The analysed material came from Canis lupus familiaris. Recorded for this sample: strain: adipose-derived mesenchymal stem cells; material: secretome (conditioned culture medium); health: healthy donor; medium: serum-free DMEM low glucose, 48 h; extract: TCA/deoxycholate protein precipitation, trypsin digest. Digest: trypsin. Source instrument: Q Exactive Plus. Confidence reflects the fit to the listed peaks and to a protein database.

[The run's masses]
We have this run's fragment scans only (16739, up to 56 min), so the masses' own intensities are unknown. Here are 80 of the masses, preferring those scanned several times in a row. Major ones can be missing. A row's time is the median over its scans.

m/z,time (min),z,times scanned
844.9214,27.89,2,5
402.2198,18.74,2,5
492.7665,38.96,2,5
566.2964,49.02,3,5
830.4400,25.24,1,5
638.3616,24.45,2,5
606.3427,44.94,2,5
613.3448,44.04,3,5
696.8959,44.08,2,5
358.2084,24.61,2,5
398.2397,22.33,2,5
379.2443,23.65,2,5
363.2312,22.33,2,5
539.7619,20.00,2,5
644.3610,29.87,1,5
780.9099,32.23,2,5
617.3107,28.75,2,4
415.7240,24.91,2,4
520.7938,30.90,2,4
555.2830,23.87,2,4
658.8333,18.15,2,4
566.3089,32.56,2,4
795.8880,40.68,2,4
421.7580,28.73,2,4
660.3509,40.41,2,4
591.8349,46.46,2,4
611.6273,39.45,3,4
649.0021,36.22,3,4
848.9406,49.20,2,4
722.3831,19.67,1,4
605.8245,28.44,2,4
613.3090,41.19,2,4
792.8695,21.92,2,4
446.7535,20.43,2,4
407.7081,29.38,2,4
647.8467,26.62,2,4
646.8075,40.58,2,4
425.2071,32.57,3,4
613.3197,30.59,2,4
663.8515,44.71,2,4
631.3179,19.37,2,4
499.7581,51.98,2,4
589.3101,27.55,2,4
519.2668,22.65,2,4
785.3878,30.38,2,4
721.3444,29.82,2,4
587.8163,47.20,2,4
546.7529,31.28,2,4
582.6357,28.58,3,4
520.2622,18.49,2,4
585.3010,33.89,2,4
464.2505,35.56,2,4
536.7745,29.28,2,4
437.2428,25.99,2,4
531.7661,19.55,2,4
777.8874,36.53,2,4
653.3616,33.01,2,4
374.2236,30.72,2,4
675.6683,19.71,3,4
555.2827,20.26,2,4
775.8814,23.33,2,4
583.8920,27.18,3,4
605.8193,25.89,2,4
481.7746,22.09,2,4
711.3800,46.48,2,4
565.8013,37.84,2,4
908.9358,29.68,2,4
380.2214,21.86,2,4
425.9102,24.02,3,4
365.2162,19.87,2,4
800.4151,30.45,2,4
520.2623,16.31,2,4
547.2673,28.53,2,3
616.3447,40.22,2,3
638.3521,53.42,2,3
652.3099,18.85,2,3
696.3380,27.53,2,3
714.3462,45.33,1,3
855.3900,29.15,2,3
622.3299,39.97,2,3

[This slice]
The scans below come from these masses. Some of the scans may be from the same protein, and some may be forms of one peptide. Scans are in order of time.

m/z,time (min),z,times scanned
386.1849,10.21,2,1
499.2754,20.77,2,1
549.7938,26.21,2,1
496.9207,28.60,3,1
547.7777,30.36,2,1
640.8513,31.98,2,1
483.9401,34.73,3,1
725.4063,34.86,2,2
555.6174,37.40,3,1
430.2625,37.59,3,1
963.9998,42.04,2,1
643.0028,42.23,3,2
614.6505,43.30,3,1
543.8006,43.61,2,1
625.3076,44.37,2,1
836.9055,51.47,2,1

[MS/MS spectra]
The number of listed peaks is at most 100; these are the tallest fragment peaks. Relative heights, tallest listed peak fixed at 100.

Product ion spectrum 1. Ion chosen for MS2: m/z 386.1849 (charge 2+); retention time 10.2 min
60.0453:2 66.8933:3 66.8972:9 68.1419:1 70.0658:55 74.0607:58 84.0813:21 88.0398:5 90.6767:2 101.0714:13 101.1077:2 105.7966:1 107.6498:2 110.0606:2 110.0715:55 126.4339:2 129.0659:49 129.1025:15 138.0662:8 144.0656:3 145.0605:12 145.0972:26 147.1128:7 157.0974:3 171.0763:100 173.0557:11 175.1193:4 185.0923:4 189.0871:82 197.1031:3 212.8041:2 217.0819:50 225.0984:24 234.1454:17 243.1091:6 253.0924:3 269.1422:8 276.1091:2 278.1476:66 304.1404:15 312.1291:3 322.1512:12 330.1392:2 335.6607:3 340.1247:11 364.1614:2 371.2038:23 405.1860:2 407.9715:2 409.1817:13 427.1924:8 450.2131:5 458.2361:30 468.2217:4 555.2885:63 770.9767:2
Assignment: TDPSHSK [99%]
Source protein: Biotinidase (BTD, A0A8I3PQM5)
Peak annotations:
ion	m/z
imm. S	60.0453
imm. P	70.0658
a1+	74.0607
imm. K-NH3	84.0813
imm. D	88.0398
imm. K	101.1077
imm. H	110.0715
y1-H2O+	129.1025
y1+	147.1128
int(PS-CO)	157.0974
int(PS)	185.0923
a2+	189.0871
int(SH-CO)	197.1031
b2+	217.0819
int(SH)	225.0984
y2+	234.1454
y5-H2O++	269.1422
y5++	278.1476
int(PSH-H2O)	304.1404
int(SHS)	312.1291
int(PSH)	322.1512
y6++	335.6607
y3+	371.2038
int(PSHS)	409.1817
y4+	458.2361
y5+	555.2885

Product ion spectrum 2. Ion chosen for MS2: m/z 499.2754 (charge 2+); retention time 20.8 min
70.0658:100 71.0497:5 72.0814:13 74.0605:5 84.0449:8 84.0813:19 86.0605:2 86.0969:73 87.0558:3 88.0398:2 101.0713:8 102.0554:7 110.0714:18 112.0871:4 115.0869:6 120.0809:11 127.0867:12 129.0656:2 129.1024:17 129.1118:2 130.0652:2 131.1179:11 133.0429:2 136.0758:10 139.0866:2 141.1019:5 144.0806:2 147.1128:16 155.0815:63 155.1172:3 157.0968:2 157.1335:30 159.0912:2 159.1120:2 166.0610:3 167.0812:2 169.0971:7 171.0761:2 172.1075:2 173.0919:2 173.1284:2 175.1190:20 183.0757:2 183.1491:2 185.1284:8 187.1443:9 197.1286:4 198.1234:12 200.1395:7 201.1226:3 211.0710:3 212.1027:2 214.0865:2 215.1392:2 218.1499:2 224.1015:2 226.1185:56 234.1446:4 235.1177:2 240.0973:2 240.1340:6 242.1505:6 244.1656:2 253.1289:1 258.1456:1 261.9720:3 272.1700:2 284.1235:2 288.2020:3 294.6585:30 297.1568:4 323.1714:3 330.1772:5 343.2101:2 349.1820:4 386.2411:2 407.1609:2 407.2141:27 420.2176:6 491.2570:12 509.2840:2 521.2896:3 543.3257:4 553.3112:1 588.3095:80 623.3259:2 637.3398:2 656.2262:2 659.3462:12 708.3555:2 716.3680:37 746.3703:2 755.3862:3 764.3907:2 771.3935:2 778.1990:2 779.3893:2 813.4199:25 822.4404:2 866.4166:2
Assignment: ALPGAPAASSR [99%]
Source protein: Immunoglobulin superfamily containing leucine-rich repeat protein (A0A8C0T179)
Peak annotations:
ion	m/z
imm. P	70.0658
imm. L/I	86.0969
int(GA-CO)	101.0713
imm. R-NH3	112.0871
int(PG-CO)	127.0867
int(GA)	129.0656
imm. R	129.1118
int(AP-CO)	141.1019
int(PG)	155.0815
a2+	157.1335
int(AP)	169.0971
y1+	175.1190
b2+	185.1284
int(PGA)	226.1185
int(APA)	240.1340
y6++	294.6585
int(GAPA)	297.1568
int(PGAP)	323.1714
y7++	330.1772
y3+	349.1820
y9++	407.2141
y4+	420.2176
y5+	491.2570
y6+	588.3095
y7+	659.3462
y8+	716.3680
y9+	813.4199

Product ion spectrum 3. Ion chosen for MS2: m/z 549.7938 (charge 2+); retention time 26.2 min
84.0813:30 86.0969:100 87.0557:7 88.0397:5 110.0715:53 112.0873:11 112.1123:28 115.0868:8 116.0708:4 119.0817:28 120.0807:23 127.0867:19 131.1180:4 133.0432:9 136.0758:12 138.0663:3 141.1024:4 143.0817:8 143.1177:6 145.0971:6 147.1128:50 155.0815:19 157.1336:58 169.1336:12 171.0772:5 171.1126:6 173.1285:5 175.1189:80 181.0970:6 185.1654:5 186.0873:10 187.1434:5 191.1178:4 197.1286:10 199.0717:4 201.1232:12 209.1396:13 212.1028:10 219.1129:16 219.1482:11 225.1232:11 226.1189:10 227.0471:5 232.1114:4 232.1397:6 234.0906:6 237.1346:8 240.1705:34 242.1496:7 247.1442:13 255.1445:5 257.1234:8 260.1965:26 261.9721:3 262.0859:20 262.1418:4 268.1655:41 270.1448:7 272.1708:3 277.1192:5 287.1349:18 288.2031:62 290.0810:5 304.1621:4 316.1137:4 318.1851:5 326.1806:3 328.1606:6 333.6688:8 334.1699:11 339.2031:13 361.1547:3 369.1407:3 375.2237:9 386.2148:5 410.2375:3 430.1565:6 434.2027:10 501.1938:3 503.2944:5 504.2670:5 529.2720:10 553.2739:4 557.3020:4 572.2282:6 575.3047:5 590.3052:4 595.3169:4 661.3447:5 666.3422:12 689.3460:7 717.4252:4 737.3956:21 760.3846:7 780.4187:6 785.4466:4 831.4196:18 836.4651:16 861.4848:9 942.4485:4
Assignment: (+26)-LQAANAEDIK [90%]
Source protein: Nucleobindin-1 (NUCB1, A0A8C0PVG8)
Peak annotations:
ion	m/z
imm. K-NH3	84.0813
imm. L/I	86.0969
imm. N	87.0557
imm. D	88.0397
a1+	112.1123
y1+	147.1128
a2+	240.1705
int(AAN)	257.1234
y2+	260.1965
b2+	268.1655
int(AED)	316.1137
int(AANA)	328.1606
b3+	339.2031
y3+	375.2237
b4+	410.2375
int(NAED)	430.1565
y4+	504.2670
y5+	575.3047
b6+	595.3169
y6+	689.3460
y7+	760.3846
y8+	831.4196
y9-NH3+	942.4485

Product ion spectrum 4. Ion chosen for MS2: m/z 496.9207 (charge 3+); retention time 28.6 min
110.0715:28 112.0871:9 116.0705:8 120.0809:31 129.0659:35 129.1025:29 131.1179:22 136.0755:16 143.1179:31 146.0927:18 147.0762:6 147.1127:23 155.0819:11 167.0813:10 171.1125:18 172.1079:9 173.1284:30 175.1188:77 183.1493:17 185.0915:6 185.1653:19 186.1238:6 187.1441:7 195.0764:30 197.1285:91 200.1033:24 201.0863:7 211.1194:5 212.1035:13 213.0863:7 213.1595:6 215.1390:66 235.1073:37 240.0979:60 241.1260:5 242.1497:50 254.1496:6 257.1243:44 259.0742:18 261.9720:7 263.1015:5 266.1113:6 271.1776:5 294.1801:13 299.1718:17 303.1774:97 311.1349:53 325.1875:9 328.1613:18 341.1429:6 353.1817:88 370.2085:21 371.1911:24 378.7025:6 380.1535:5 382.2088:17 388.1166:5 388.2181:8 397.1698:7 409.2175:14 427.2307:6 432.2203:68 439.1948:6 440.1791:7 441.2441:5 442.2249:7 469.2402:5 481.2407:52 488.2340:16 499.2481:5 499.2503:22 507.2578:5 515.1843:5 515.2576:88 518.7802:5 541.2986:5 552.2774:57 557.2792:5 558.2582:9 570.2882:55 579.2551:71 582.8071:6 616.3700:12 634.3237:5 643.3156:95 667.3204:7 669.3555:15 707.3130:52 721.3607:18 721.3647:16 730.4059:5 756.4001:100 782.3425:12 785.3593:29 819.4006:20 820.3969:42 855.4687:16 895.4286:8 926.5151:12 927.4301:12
Assignment: ELQQAVLQM(ox)EQR [99%]
Source protein: Nucleobindin-1 (NUCB1, A0A8C0PVG8)
Peak annotations:
ion	m/z
imm. R-NH3	112.0871
y1+	175.1188
a2+	215.1390
int(QAV)	299.1718
y2+	303.1774
int(QQA)	328.1613
b3-H2O+	353.1817
int(LQQ)	370.2085
b3+	371.1911
int(QQAV)	427.2307
y3+	432.2203
int(LQQA)	441.2441
b4-H2O+	481.2407
b4+	499.2503
y4-CH4SO+	515.2576
b5-H2O+	552.2774
b5+	570.2882
y4+	579.2551
y5-CH4SO+	643.3156
b6+	669.3555
y5+	707.3130
y6-CH4SO+	756.4001
y6+	820.3969
y7-CH4SO+	855.4687

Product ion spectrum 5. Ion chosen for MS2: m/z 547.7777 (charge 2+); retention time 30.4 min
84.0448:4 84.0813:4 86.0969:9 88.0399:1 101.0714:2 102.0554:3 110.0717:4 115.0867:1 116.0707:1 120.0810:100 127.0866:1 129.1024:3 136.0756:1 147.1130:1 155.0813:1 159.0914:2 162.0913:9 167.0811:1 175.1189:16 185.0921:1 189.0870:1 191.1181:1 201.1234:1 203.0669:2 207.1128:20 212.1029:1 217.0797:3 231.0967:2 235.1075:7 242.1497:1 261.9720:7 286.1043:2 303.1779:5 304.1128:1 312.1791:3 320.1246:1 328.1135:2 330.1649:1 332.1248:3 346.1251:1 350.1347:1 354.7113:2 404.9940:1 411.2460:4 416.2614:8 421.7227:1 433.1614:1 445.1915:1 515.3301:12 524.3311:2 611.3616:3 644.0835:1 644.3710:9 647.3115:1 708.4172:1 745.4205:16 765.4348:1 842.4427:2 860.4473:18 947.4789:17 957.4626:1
Assignment: FSDTEVLQR [99%]
Source protein: Biotinidase (BTD, A0A8I3PQM5)
Peak annotations:
ion	m/z
imm. E-H2O	84.0448
imm. L/I	86.0969
imm. D	88.0399
imm. Q	101.0714
imm. E	102.0554
imm. F	120.0810
y1+	175.1189
int(DT-CO)	189.0870
int(SD)	203.0669
a2+	207.1128
int(DT)	217.0797
int(TE)	231.0967
b2+	235.1075
int(LQ)	242.1497
int(SDT-H2O)	286.1043
y2+	303.1779
int(SDT)	304.1128
int(DTE-H2O)	328.1135
int(TEV)	330.1649
b3-H2O+	332.1248
int(DTE)	346.1251
b3+	350.1347
y3+	416.2614
y7-H2O++	421.7227
int(DTEV)	445.1915
y4+	515.3301
y5+	644.3710
y6+	745.4205
y7-H2O+	842.4427
y7+	860.4473
y8+	947.4789

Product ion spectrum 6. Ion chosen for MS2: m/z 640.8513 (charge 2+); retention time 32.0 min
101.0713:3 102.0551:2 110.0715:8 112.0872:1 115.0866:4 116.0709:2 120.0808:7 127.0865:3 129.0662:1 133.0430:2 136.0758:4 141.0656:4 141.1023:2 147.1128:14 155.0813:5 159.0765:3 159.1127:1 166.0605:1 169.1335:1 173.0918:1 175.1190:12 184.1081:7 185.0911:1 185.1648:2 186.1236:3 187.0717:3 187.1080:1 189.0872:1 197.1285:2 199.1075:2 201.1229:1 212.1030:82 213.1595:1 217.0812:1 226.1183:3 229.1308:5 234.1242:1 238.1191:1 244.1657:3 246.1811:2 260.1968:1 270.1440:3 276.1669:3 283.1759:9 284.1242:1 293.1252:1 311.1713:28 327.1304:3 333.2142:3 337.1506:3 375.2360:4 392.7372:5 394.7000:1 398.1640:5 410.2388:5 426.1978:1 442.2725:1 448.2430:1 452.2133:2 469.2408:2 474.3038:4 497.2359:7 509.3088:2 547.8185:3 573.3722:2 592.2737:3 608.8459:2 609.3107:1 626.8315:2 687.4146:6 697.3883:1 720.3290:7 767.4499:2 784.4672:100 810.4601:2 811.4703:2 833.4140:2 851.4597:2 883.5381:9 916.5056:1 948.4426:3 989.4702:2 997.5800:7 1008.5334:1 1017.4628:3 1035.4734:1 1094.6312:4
Assignment: ADPNVPNVVVTR [99%]
Source protein: Rho GDP-dissociation inhibitor 1 (ARHGDIA, A0A8I3RWM1)
Peak annotations:
ion	m/z
imm. R-NH3	112.0872
a2+	159.0765
y1+	175.1190
b2+	187.0717
y2+	276.1669
b3+	284.1242
int(PNV)	311.1713
int(DPN)	327.1304
y3+	375.2360
y7++	392.7372
b4+	398.1640
int(VPNV)	410.2388
int(DPNV)	426.1978
y8++	442.2725
a5+	469.2408
y4+	474.3038
b5+	497.2359
int(PNVVV)	509.3088
y10++	547.8185
y5+	573.3722
y6+	687.4146
y7+	784.4672
y8+	883.5381
y9+	997.5800
y10+	1094.6312

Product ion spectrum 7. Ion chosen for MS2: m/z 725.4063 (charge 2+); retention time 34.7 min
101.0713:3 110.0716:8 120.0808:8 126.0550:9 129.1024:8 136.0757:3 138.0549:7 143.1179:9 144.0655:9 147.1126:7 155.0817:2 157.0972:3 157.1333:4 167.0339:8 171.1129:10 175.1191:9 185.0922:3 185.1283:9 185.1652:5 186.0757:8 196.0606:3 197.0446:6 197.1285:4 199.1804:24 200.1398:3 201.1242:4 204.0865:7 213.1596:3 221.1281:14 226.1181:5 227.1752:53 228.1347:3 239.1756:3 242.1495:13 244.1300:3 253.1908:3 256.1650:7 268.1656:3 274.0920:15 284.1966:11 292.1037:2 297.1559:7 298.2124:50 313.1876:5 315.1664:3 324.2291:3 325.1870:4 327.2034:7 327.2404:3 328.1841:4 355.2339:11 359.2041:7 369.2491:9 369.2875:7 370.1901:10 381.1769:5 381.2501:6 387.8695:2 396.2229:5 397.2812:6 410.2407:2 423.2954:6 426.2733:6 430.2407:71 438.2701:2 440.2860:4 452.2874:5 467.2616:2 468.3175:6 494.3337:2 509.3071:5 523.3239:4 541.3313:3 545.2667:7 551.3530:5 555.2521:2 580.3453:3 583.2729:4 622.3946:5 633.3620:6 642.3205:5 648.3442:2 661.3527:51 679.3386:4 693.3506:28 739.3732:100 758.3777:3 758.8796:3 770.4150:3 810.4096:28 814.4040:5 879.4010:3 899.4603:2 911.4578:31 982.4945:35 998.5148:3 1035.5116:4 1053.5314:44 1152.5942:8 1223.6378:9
Assignment: LLAVAATAPPDAPSR [99%]
Source protein: Vinculin (VCL, A0A8C0REK5)
Peak annotations:
ion	m/z
int(AV-CO)	143.1179
int(PS-CO)	157.0972
int(LA-CO)	157.1333
int(AV)	171.1129
y1+	175.1191
int(PS)	185.0922
int(LA)	185.1283
a2+	199.1804
int(AAT-H2O)	226.1181
b2+	227.1752
int(AVA)	242.1495
int(AAT)	244.1300
int(LAV)	284.1966
b3+	298.2124
int(AVAA)	313.1876
int(AATA)	315.1664
int(LAVA)	355.2339
y3+	359.2041
a4+	369.2875
y7++	370.1901
int(APPD)	381.1769
b4+	397.2812
y4+	430.2407
b5+	468.3175
y5+	545.2667
b7-H2O+	622.3946
y6+	642.3205
y7+	739.3732
y8+	810.4096
y9+	911.4578
y10+	982.4945
y11-H2O+	1035.5116
y11+	1053.5314
y12+	1152.5942
y13+	1223.6378

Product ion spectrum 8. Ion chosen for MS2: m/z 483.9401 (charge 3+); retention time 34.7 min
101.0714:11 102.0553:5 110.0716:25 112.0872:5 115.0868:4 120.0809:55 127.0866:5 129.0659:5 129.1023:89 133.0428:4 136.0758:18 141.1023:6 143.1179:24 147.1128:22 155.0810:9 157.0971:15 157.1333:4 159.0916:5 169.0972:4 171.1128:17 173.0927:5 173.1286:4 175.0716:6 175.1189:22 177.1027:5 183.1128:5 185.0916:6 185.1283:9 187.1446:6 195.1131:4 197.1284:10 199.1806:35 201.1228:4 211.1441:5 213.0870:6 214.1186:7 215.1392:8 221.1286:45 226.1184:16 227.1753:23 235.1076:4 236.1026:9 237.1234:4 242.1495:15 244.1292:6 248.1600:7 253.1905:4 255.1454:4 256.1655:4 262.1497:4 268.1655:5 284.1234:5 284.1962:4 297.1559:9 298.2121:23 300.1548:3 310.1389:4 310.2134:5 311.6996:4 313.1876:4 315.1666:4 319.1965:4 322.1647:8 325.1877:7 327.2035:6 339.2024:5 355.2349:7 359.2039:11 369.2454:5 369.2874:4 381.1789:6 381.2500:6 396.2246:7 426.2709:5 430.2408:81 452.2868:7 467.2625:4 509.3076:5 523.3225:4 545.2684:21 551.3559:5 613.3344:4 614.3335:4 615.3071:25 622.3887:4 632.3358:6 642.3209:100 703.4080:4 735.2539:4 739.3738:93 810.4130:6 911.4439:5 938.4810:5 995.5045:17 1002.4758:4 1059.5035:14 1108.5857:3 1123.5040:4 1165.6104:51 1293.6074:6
The same neutral mass as scan 7, at another charge and at about the same time. Shared peaks include scan 7's b3+, y1+, y3+, y4+, y5+, y6+, y7+ and y8+.
Assignment: LLAVAATAPPDAPSR [99%]
Source protein: Vinculin (VCL, A0A8C0REK5)
Peak annotations:
ion	m/z
imm. R-NH3	112.0872
y1+	175.1189
a2+	199.1806
int(AAT-H2O)	226.1184
b2+	227.1753
int(AVA)	242.1495
int(AAT)	244.1292
y2+	262.1497
int(PDA)	284.1234
int(LAV)	284.1962
b3+	298.2121
int(PPD)	310.1389
int(AVAA)	313.1876
int(AATA)	315.1666
int(LAVA)	355.2349
y3+	359.2039
int(APPD)	381.1789
y4+	430.2408
y5+	545.2684
b7-H2O+	622.3887
y6+	642.3209
y7+	739.3738
y8+	810.4130

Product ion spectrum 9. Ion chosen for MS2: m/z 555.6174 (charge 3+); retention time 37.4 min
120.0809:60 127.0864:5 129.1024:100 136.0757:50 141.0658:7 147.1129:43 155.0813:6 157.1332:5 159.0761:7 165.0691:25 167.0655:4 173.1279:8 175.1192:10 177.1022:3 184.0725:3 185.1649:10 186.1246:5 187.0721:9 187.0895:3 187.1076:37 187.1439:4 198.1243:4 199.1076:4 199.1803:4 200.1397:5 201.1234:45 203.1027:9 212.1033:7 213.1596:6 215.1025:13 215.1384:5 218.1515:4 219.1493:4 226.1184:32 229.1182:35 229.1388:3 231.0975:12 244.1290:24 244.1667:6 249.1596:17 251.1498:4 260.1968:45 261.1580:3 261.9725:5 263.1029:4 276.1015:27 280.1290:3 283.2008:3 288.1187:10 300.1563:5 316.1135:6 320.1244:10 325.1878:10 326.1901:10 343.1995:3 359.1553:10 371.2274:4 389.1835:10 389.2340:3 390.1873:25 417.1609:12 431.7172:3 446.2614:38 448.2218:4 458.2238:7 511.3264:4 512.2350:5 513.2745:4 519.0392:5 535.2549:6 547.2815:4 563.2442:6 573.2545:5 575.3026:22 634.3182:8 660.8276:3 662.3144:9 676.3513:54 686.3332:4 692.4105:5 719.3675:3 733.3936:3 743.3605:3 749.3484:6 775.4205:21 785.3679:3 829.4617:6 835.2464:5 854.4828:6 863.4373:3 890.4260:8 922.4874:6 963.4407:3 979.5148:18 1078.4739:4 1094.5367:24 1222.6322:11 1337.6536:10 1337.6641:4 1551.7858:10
Assignment: IDVDKDGFVTEGELK [99%]
Source protein: a variant or close relative of Calumenin (CALU, A0A8P0P795)
Peak annotations:
ion	m/z
imm. F	120.0809
y1-H2O+	129.1024
y1+	147.1129
a2+	201.1234
b2+	229.1182
y2+	260.1968
int(TEG)	288.1187
int(GEL)	300.1563
int(EGE)	316.1135
int(DGF)	320.1244
int(VDK)	343.1995
int(DKD)	359.1553
y3-H2O+	371.2274
int(TEGE)	417.1609
y4+	446.2614
int(KDGF)	448.2218
int(DVDK)	458.2238
y5+	575.3026
y6+	676.3513
b6+	686.3332
b7+	743.3605
y7+	775.4205
b8+	890.4260
y8+	922.4874
y9+	979.5148
y10+	1094.5367
y11+	1222.6322
y12+	1337.6536

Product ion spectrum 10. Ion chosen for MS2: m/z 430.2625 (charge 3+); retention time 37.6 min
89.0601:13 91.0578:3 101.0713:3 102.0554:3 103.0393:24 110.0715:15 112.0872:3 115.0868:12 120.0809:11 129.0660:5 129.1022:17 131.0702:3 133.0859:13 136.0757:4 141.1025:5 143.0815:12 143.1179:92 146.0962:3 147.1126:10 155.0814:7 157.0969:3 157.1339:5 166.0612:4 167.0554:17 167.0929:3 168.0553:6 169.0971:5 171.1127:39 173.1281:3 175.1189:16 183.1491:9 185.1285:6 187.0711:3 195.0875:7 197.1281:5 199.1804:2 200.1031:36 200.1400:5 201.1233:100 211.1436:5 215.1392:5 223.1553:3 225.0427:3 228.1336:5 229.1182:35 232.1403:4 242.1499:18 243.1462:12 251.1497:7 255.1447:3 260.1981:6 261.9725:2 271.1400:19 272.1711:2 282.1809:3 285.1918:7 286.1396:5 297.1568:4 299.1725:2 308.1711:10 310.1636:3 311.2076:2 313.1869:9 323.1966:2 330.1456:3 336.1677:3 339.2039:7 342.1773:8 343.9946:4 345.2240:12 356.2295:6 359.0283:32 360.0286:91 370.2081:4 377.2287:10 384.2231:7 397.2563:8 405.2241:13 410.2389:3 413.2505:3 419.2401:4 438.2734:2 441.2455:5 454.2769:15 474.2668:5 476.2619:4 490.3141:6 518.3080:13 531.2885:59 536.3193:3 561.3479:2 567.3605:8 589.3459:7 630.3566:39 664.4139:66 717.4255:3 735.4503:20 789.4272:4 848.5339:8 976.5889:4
Assignment: AVAAGALAPLGHLK [99%]
Source protein: Immunoglobulin superfamily containing leucine-rich repeat protein (A0A8C0T179)
Peak annotations:
ion	m/z
imm. H	110.0715
y1-H2O+	129.1022
a2+	143.1179
y1+	147.1126
b2+	171.1127
int(AAG)	200.1031
b3+	242.1499
y2+	260.1981
int(AAGA)	271.1400
int(LAP)	282.1809
a4+	285.1918
int(VAAG)	299.1725
int(LGH)	308.1711
b4+	313.1869
int(APLG)	339.2039
b5+	370.2081
y3+	397.2563
int(PLGH)	405.2241
a6+	413.2505
b6+	441.2455
y4+	454.2769
int(PLGHL)	518.3080
b7-H2O+	536.3193
y5+	567.3605
y6+	664.4139
y7+	735.4503
y8+	848.5339
y10+	976.5889

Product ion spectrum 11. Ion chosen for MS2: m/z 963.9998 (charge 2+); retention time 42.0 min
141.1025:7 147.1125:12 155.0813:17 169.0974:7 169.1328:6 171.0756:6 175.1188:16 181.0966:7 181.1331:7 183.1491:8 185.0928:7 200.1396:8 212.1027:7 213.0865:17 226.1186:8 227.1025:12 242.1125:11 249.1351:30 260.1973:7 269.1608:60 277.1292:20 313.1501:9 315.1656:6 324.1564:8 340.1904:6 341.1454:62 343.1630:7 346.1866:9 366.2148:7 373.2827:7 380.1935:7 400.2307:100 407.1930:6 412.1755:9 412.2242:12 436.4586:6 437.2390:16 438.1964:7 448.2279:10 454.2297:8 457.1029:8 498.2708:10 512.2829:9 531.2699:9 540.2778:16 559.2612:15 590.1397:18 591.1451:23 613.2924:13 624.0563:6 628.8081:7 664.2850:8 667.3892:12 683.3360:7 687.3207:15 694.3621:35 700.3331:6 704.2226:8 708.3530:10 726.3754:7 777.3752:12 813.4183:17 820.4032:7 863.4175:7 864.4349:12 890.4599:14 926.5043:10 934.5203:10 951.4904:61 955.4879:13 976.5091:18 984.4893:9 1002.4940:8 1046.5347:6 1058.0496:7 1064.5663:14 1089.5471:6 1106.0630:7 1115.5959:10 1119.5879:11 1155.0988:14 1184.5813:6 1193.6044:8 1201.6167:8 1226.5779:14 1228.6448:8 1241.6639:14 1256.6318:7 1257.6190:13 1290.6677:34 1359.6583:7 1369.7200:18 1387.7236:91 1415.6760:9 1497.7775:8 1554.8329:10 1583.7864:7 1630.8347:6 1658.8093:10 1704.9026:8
Assignment: KAPDQPPELPQLDTQHL [99%]
Source protein: Nucleobindin-1 (NUCB1, A0A8C0PVG8)
Peak annotations:
ion	m/z
b2+	200.1396
y2+	269.1608
int(PPE)	324.1564
int(PDQ)	341.1454
y3-NH3+	380.1935
b4+	412.2242
int(PPEL)	437.2390
int(PDQP)	438.1964
int(PQLD)	454.2297
y4+	498.2708
a5+	512.2829
b5+	540.2778
y5+	613.2924
int(PQLDTQ)	683.3360
y12++	694.3621
y6+	726.3754
b8+	863.4175
y15++	864.4349
y8+	951.4904
p-NH3++	955.4879
b9+	976.5091
y9+	1064.5663
b11-NH3+	1184.5813
y10+	1193.6044
b11+	1201.6167
y11+	1290.6677
y12-H2O+	1369.7200
y12+	1387.7236
y13-H2O+	1497.7775
a15+	1630.8347
b15+	1658.8093

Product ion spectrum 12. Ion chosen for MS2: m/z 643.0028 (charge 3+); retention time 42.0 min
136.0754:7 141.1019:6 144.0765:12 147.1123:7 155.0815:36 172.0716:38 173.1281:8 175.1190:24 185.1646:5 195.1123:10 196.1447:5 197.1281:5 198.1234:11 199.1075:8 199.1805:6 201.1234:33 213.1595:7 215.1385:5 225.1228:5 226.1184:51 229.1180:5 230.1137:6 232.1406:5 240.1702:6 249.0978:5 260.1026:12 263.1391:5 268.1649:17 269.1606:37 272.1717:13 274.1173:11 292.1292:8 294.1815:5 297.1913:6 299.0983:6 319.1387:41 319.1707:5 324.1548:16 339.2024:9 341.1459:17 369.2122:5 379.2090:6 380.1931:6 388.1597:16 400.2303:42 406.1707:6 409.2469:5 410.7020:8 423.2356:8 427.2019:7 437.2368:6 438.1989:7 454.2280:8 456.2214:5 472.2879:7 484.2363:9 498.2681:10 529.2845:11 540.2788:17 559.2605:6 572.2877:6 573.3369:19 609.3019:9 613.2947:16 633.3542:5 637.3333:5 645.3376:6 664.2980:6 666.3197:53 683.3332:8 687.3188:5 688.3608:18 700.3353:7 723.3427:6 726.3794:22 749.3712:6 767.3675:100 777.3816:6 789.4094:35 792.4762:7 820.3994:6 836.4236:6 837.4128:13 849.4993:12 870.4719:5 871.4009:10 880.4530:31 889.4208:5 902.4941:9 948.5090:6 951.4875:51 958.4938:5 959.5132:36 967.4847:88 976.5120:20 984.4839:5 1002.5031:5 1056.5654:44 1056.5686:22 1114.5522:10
Same neutral mass as scan 11, in a different charge state and at about the same time. Recurring here: that scan's b5+, b9+, y2+, y4+, y5+, y6+ and y8+.
Assignment: KAPDQPPELPQLDTQHL [99%]
Source protein: Nucleobindin-1 (NUCB1, A0A8C0PVG8)
Peak annotations:
ion	m/z
y2+	269.1606
b3+	297.1913
b6++	319.1707
y3-H2O+	379.2090
y3-NH3+	380.1931
y4+	498.2681
b5+	540.2788
y5+	613.2947
b6+	637.3333
y6+	726.3794
y7-H2O+	836.4236
y7-NH3+	837.4128
y8+	951.4875
b9-H2O+	958.4938
b9+	976.5120
Probable second peptide in the scan: DIPGLTDTTVPR (2+, m/z 642.84): y1+ 175.1190, b2+ 229.1180, y2+ 272.1717, y4+ 472.2879, y5+ 573.3369, y6+ 688.3608, y7+ 789.4094, y8+ 902.4941, y9+ 959.5132, y10+ 1056.5686

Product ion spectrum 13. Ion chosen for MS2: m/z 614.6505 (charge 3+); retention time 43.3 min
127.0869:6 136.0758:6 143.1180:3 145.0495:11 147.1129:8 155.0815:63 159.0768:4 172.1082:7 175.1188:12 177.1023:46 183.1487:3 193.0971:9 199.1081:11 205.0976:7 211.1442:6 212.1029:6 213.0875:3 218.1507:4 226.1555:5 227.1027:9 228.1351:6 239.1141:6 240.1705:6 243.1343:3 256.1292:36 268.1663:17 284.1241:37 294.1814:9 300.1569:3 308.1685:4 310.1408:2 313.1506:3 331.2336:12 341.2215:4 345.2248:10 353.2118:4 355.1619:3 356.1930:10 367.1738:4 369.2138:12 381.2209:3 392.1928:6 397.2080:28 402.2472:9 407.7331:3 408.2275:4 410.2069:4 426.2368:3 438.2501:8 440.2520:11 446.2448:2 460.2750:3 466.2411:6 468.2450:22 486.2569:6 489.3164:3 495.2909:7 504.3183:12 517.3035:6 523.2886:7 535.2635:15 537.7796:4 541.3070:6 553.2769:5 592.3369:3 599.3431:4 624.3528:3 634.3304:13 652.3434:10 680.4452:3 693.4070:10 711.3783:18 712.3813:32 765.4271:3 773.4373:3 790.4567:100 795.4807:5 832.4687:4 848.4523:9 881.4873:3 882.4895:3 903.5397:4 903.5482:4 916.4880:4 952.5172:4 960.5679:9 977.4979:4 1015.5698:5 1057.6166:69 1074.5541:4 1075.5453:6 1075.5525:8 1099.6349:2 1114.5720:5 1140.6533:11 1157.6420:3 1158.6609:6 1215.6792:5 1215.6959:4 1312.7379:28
Assignment: unidentified
Part of the spectrum fits: HTQVSVLPEGGETPLFK (3+, m/z 613.66): y1+ 147.1129, b2+ 239.1141, y2+ 294.1814, b3+ 367.1738, b4+ 466.2411, y4+ 504.3183, b5+ 553.2769, b6+ 652.3434, b7+ 765.4271, y8+ 848.4523, y9+ 977.4979

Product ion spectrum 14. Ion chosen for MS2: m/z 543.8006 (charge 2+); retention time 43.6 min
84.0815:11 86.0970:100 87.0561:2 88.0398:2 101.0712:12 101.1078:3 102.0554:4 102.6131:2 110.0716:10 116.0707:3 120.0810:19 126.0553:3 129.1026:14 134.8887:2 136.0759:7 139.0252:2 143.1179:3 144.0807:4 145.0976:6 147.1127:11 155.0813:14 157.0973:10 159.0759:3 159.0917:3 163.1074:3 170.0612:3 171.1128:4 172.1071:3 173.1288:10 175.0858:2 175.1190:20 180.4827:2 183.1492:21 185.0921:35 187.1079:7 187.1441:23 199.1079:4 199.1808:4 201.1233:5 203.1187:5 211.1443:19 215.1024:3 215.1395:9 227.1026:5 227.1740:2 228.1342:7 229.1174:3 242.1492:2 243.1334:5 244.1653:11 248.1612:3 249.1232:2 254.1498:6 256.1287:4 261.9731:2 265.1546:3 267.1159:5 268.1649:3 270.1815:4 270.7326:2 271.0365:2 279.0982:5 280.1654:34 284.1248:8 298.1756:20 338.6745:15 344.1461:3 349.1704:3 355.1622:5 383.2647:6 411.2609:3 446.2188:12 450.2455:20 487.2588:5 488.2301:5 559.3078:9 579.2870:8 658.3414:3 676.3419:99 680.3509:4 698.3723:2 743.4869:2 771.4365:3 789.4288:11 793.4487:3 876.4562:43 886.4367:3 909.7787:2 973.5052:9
Assignment: LPSLPEGAFR [99%]
Source protein: Immunoglobulin superfamily containing leucine-rich repeat protein (A0A8C0T179)
Peak annotations:
ion	m/z
imm. L/I	86.0970
imm. E	102.0554
imm. F	120.0810
int(PS-CO)	157.0973
int(SL-CO)	173.1288
y1+	175.1190
a2+	183.1492
int(PS)	185.0921
int(PE-CO)	199.1079
int(SL)	201.1233
b2+	211.1443
int(PE)	227.1026
a3+	270.1815
b3-H2O+	280.1654
int(PEG)	284.1248
b3+	298.1756
y6++	338.6745
int(PEGA)	355.1622
a4+	383.2647
b4+	411.2609
y4+	450.2455
y9++	487.2588
y5+	579.2870
y6+	676.3419
y7+	789.4288
y8+	876.4562
y9+	973.5052

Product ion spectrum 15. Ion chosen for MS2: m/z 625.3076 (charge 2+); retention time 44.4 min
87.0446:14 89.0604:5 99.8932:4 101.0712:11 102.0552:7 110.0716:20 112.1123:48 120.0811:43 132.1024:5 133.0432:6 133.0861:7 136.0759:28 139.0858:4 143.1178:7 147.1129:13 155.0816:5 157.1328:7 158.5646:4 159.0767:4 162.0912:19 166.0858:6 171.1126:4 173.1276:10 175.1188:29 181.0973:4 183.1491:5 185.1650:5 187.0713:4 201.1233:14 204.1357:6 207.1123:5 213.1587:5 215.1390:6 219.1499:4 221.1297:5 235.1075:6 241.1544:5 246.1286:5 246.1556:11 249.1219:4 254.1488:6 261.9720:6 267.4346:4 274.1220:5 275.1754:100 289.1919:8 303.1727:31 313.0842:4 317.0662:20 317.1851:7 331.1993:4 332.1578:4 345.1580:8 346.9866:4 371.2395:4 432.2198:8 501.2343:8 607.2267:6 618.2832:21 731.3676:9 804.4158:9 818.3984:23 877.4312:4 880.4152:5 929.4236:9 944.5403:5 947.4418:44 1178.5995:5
Assignment: (+26)-YLESLGEEQR [85%] / anything else [15%]
Source protein: Nucleobindin-1 (NUCB1, A0A8C0PVG8)
Peak annotations:
ion	m/z
imm. Q	101.0712
imm. E	102.0552
imm. Y	136.0759
int(LG-CO)	143.1178
int(GE-CO)	159.0767
a1+	162.0912
int(LG)	171.1126
int(SL-CO)	173.1276
y1+	175.1188
int(GE)	187.0713
int(SL)	201.1233
a2+	275.1754
b2+	303.1727
b3+	432.2198
b4-H2O+	501.2343
y5+	618.2832
y6+	731.3676
b7+	818.3984
b8-H2O+	929.4236
b8+	947.4418

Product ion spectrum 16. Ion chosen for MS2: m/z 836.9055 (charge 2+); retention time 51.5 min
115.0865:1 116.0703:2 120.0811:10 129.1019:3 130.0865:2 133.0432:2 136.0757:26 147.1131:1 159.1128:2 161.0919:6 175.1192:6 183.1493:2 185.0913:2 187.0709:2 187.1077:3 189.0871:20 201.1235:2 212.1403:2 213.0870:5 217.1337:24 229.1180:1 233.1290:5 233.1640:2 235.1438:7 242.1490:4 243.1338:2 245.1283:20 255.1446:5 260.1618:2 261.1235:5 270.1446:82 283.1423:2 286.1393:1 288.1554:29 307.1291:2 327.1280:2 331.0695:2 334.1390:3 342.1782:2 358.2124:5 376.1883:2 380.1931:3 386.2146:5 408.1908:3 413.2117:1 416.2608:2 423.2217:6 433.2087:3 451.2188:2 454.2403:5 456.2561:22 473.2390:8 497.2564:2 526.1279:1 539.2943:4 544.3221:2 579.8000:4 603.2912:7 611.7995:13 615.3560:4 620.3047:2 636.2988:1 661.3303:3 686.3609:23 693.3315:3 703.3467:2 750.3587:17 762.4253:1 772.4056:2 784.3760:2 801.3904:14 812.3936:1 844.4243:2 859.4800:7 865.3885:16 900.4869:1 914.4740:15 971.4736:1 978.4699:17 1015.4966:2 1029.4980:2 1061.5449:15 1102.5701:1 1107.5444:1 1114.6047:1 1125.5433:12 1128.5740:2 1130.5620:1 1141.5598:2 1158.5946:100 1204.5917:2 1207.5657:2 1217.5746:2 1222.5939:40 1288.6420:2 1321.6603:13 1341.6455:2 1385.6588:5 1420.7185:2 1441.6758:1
Assignment: TSVYPFLDFM(ox)PSPR [99%]
Source protein: Biotinidase (BTD, A0A8I3PQM5)
Peak annotations:
ion	m/z
imm. F	120.0811
imm. Y	136.0757
int(SV-CO)	159.1128
a2+	161.0919
y1+	175.1192
int(PS)	185.0913
int(SV)	187.1077
b2+	189.0871
int(LD-CO)	201.1235
int(PF-CO)	217.1337
int(LD)	229.1180
int(YP-CO)	233.1290
int(PF)	245.1283
y2-NH3+	255.1446
a3+	260.1618
int(YP)	261.1235
b3-H2O+	270.1446
b3+	288.1554
y3-NH3+	342.1782
int(PFL)	358.2124
int(FLD)	376.1883
int(YPF)	408.1908
a4+	423.2217
b4-H2O+	433.2087
b4+	451.2188
y4+	456.2561
int(PFLD)	473.2390
y5-CH4SO+	539.2943
y10-CH4SO++	579.8000
y5+	603.2912
y10++	611.7995
int(PFLDF)	620.3047
y11-CH4SO++	661.3303
y6-CH4SO+	686.3609
y11++	693.3315
y6+	750.3587
y7-CH4SO+	801.3904
y7+	865.3885
y8-CH4SO+	914.4740
y8+	978.4699
y9-CH4SO+	1061.5449
y9+	1125.5433
y10-CH4SO+	1158.5946
y10-H2O+	1204.5917
y10+	1222.5939
y11-CH4SO+	1321.6603
y11+	1385.6588
y12-CH4SO+	1420.7185

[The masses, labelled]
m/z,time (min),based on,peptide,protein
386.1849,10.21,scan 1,TDPSHSK,BTD
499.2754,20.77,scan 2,ALPGAPAASSR,Immunoglobulin superfamily containing leucine-rich repeat protein (A0A8C0T179)
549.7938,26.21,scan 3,(+26)-LQAANAEDIK,NUCB1
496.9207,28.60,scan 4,ELQQAVLQM(ox)EQR,NUCB1
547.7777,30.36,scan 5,FSDTEVLQR,BTD
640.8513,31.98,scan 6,ADPNVPNVVVTR,ARHGDIA
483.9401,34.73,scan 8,LLAVAATAPPDAPSR,VCL
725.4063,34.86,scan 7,LLAVAATAPPDAPSR,VCL
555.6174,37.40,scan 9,IDVDKDGFVTEGELK,a variant or close relative of CALU
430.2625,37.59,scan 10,AVAAGALAPLGHLK,Immunoglobulin superfamily containing leucine-rich repeat protein (A0A8C0T179)
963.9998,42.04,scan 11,KAPDQPPELPQLDTQHL,NUCB1
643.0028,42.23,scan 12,KAPDQPPELPQLDTQHL,NUCB1
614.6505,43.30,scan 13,unassigned,-
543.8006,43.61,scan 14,LPSLPEGAFR,Immunoglobulin superfamily containing leucine-rich repeat protein (A0A8C0T179)
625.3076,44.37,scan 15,(+26)-YLESLGEEQR,NUCB1
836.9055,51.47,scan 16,TSVYPFLDFM(ox)PSPR,BTD

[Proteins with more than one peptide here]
- Scans 1, 5 and 16: 3 peptides of Biotinidase (BTD, A0A8I3PQM5). These scans cover residues 112-125, 138-146 and 343-349 of its 565 residues.
- Scans 2, 10 and 14: 3 peptides of Immunoglobulin superfamily containing leucine-rich repeat protein (A0A8C0T179). These scans cover residues 96-105, 122-135 and 325-335 of its 462 residues.
- Scans 3, 4, 11, 12 and 15: 4 peptides of Nucleobindin-1 (NUCB1, A0A8C0PVG8). These scans cover residues 69-78, 187-196, 385-396 and 441-457 of its 457 residues.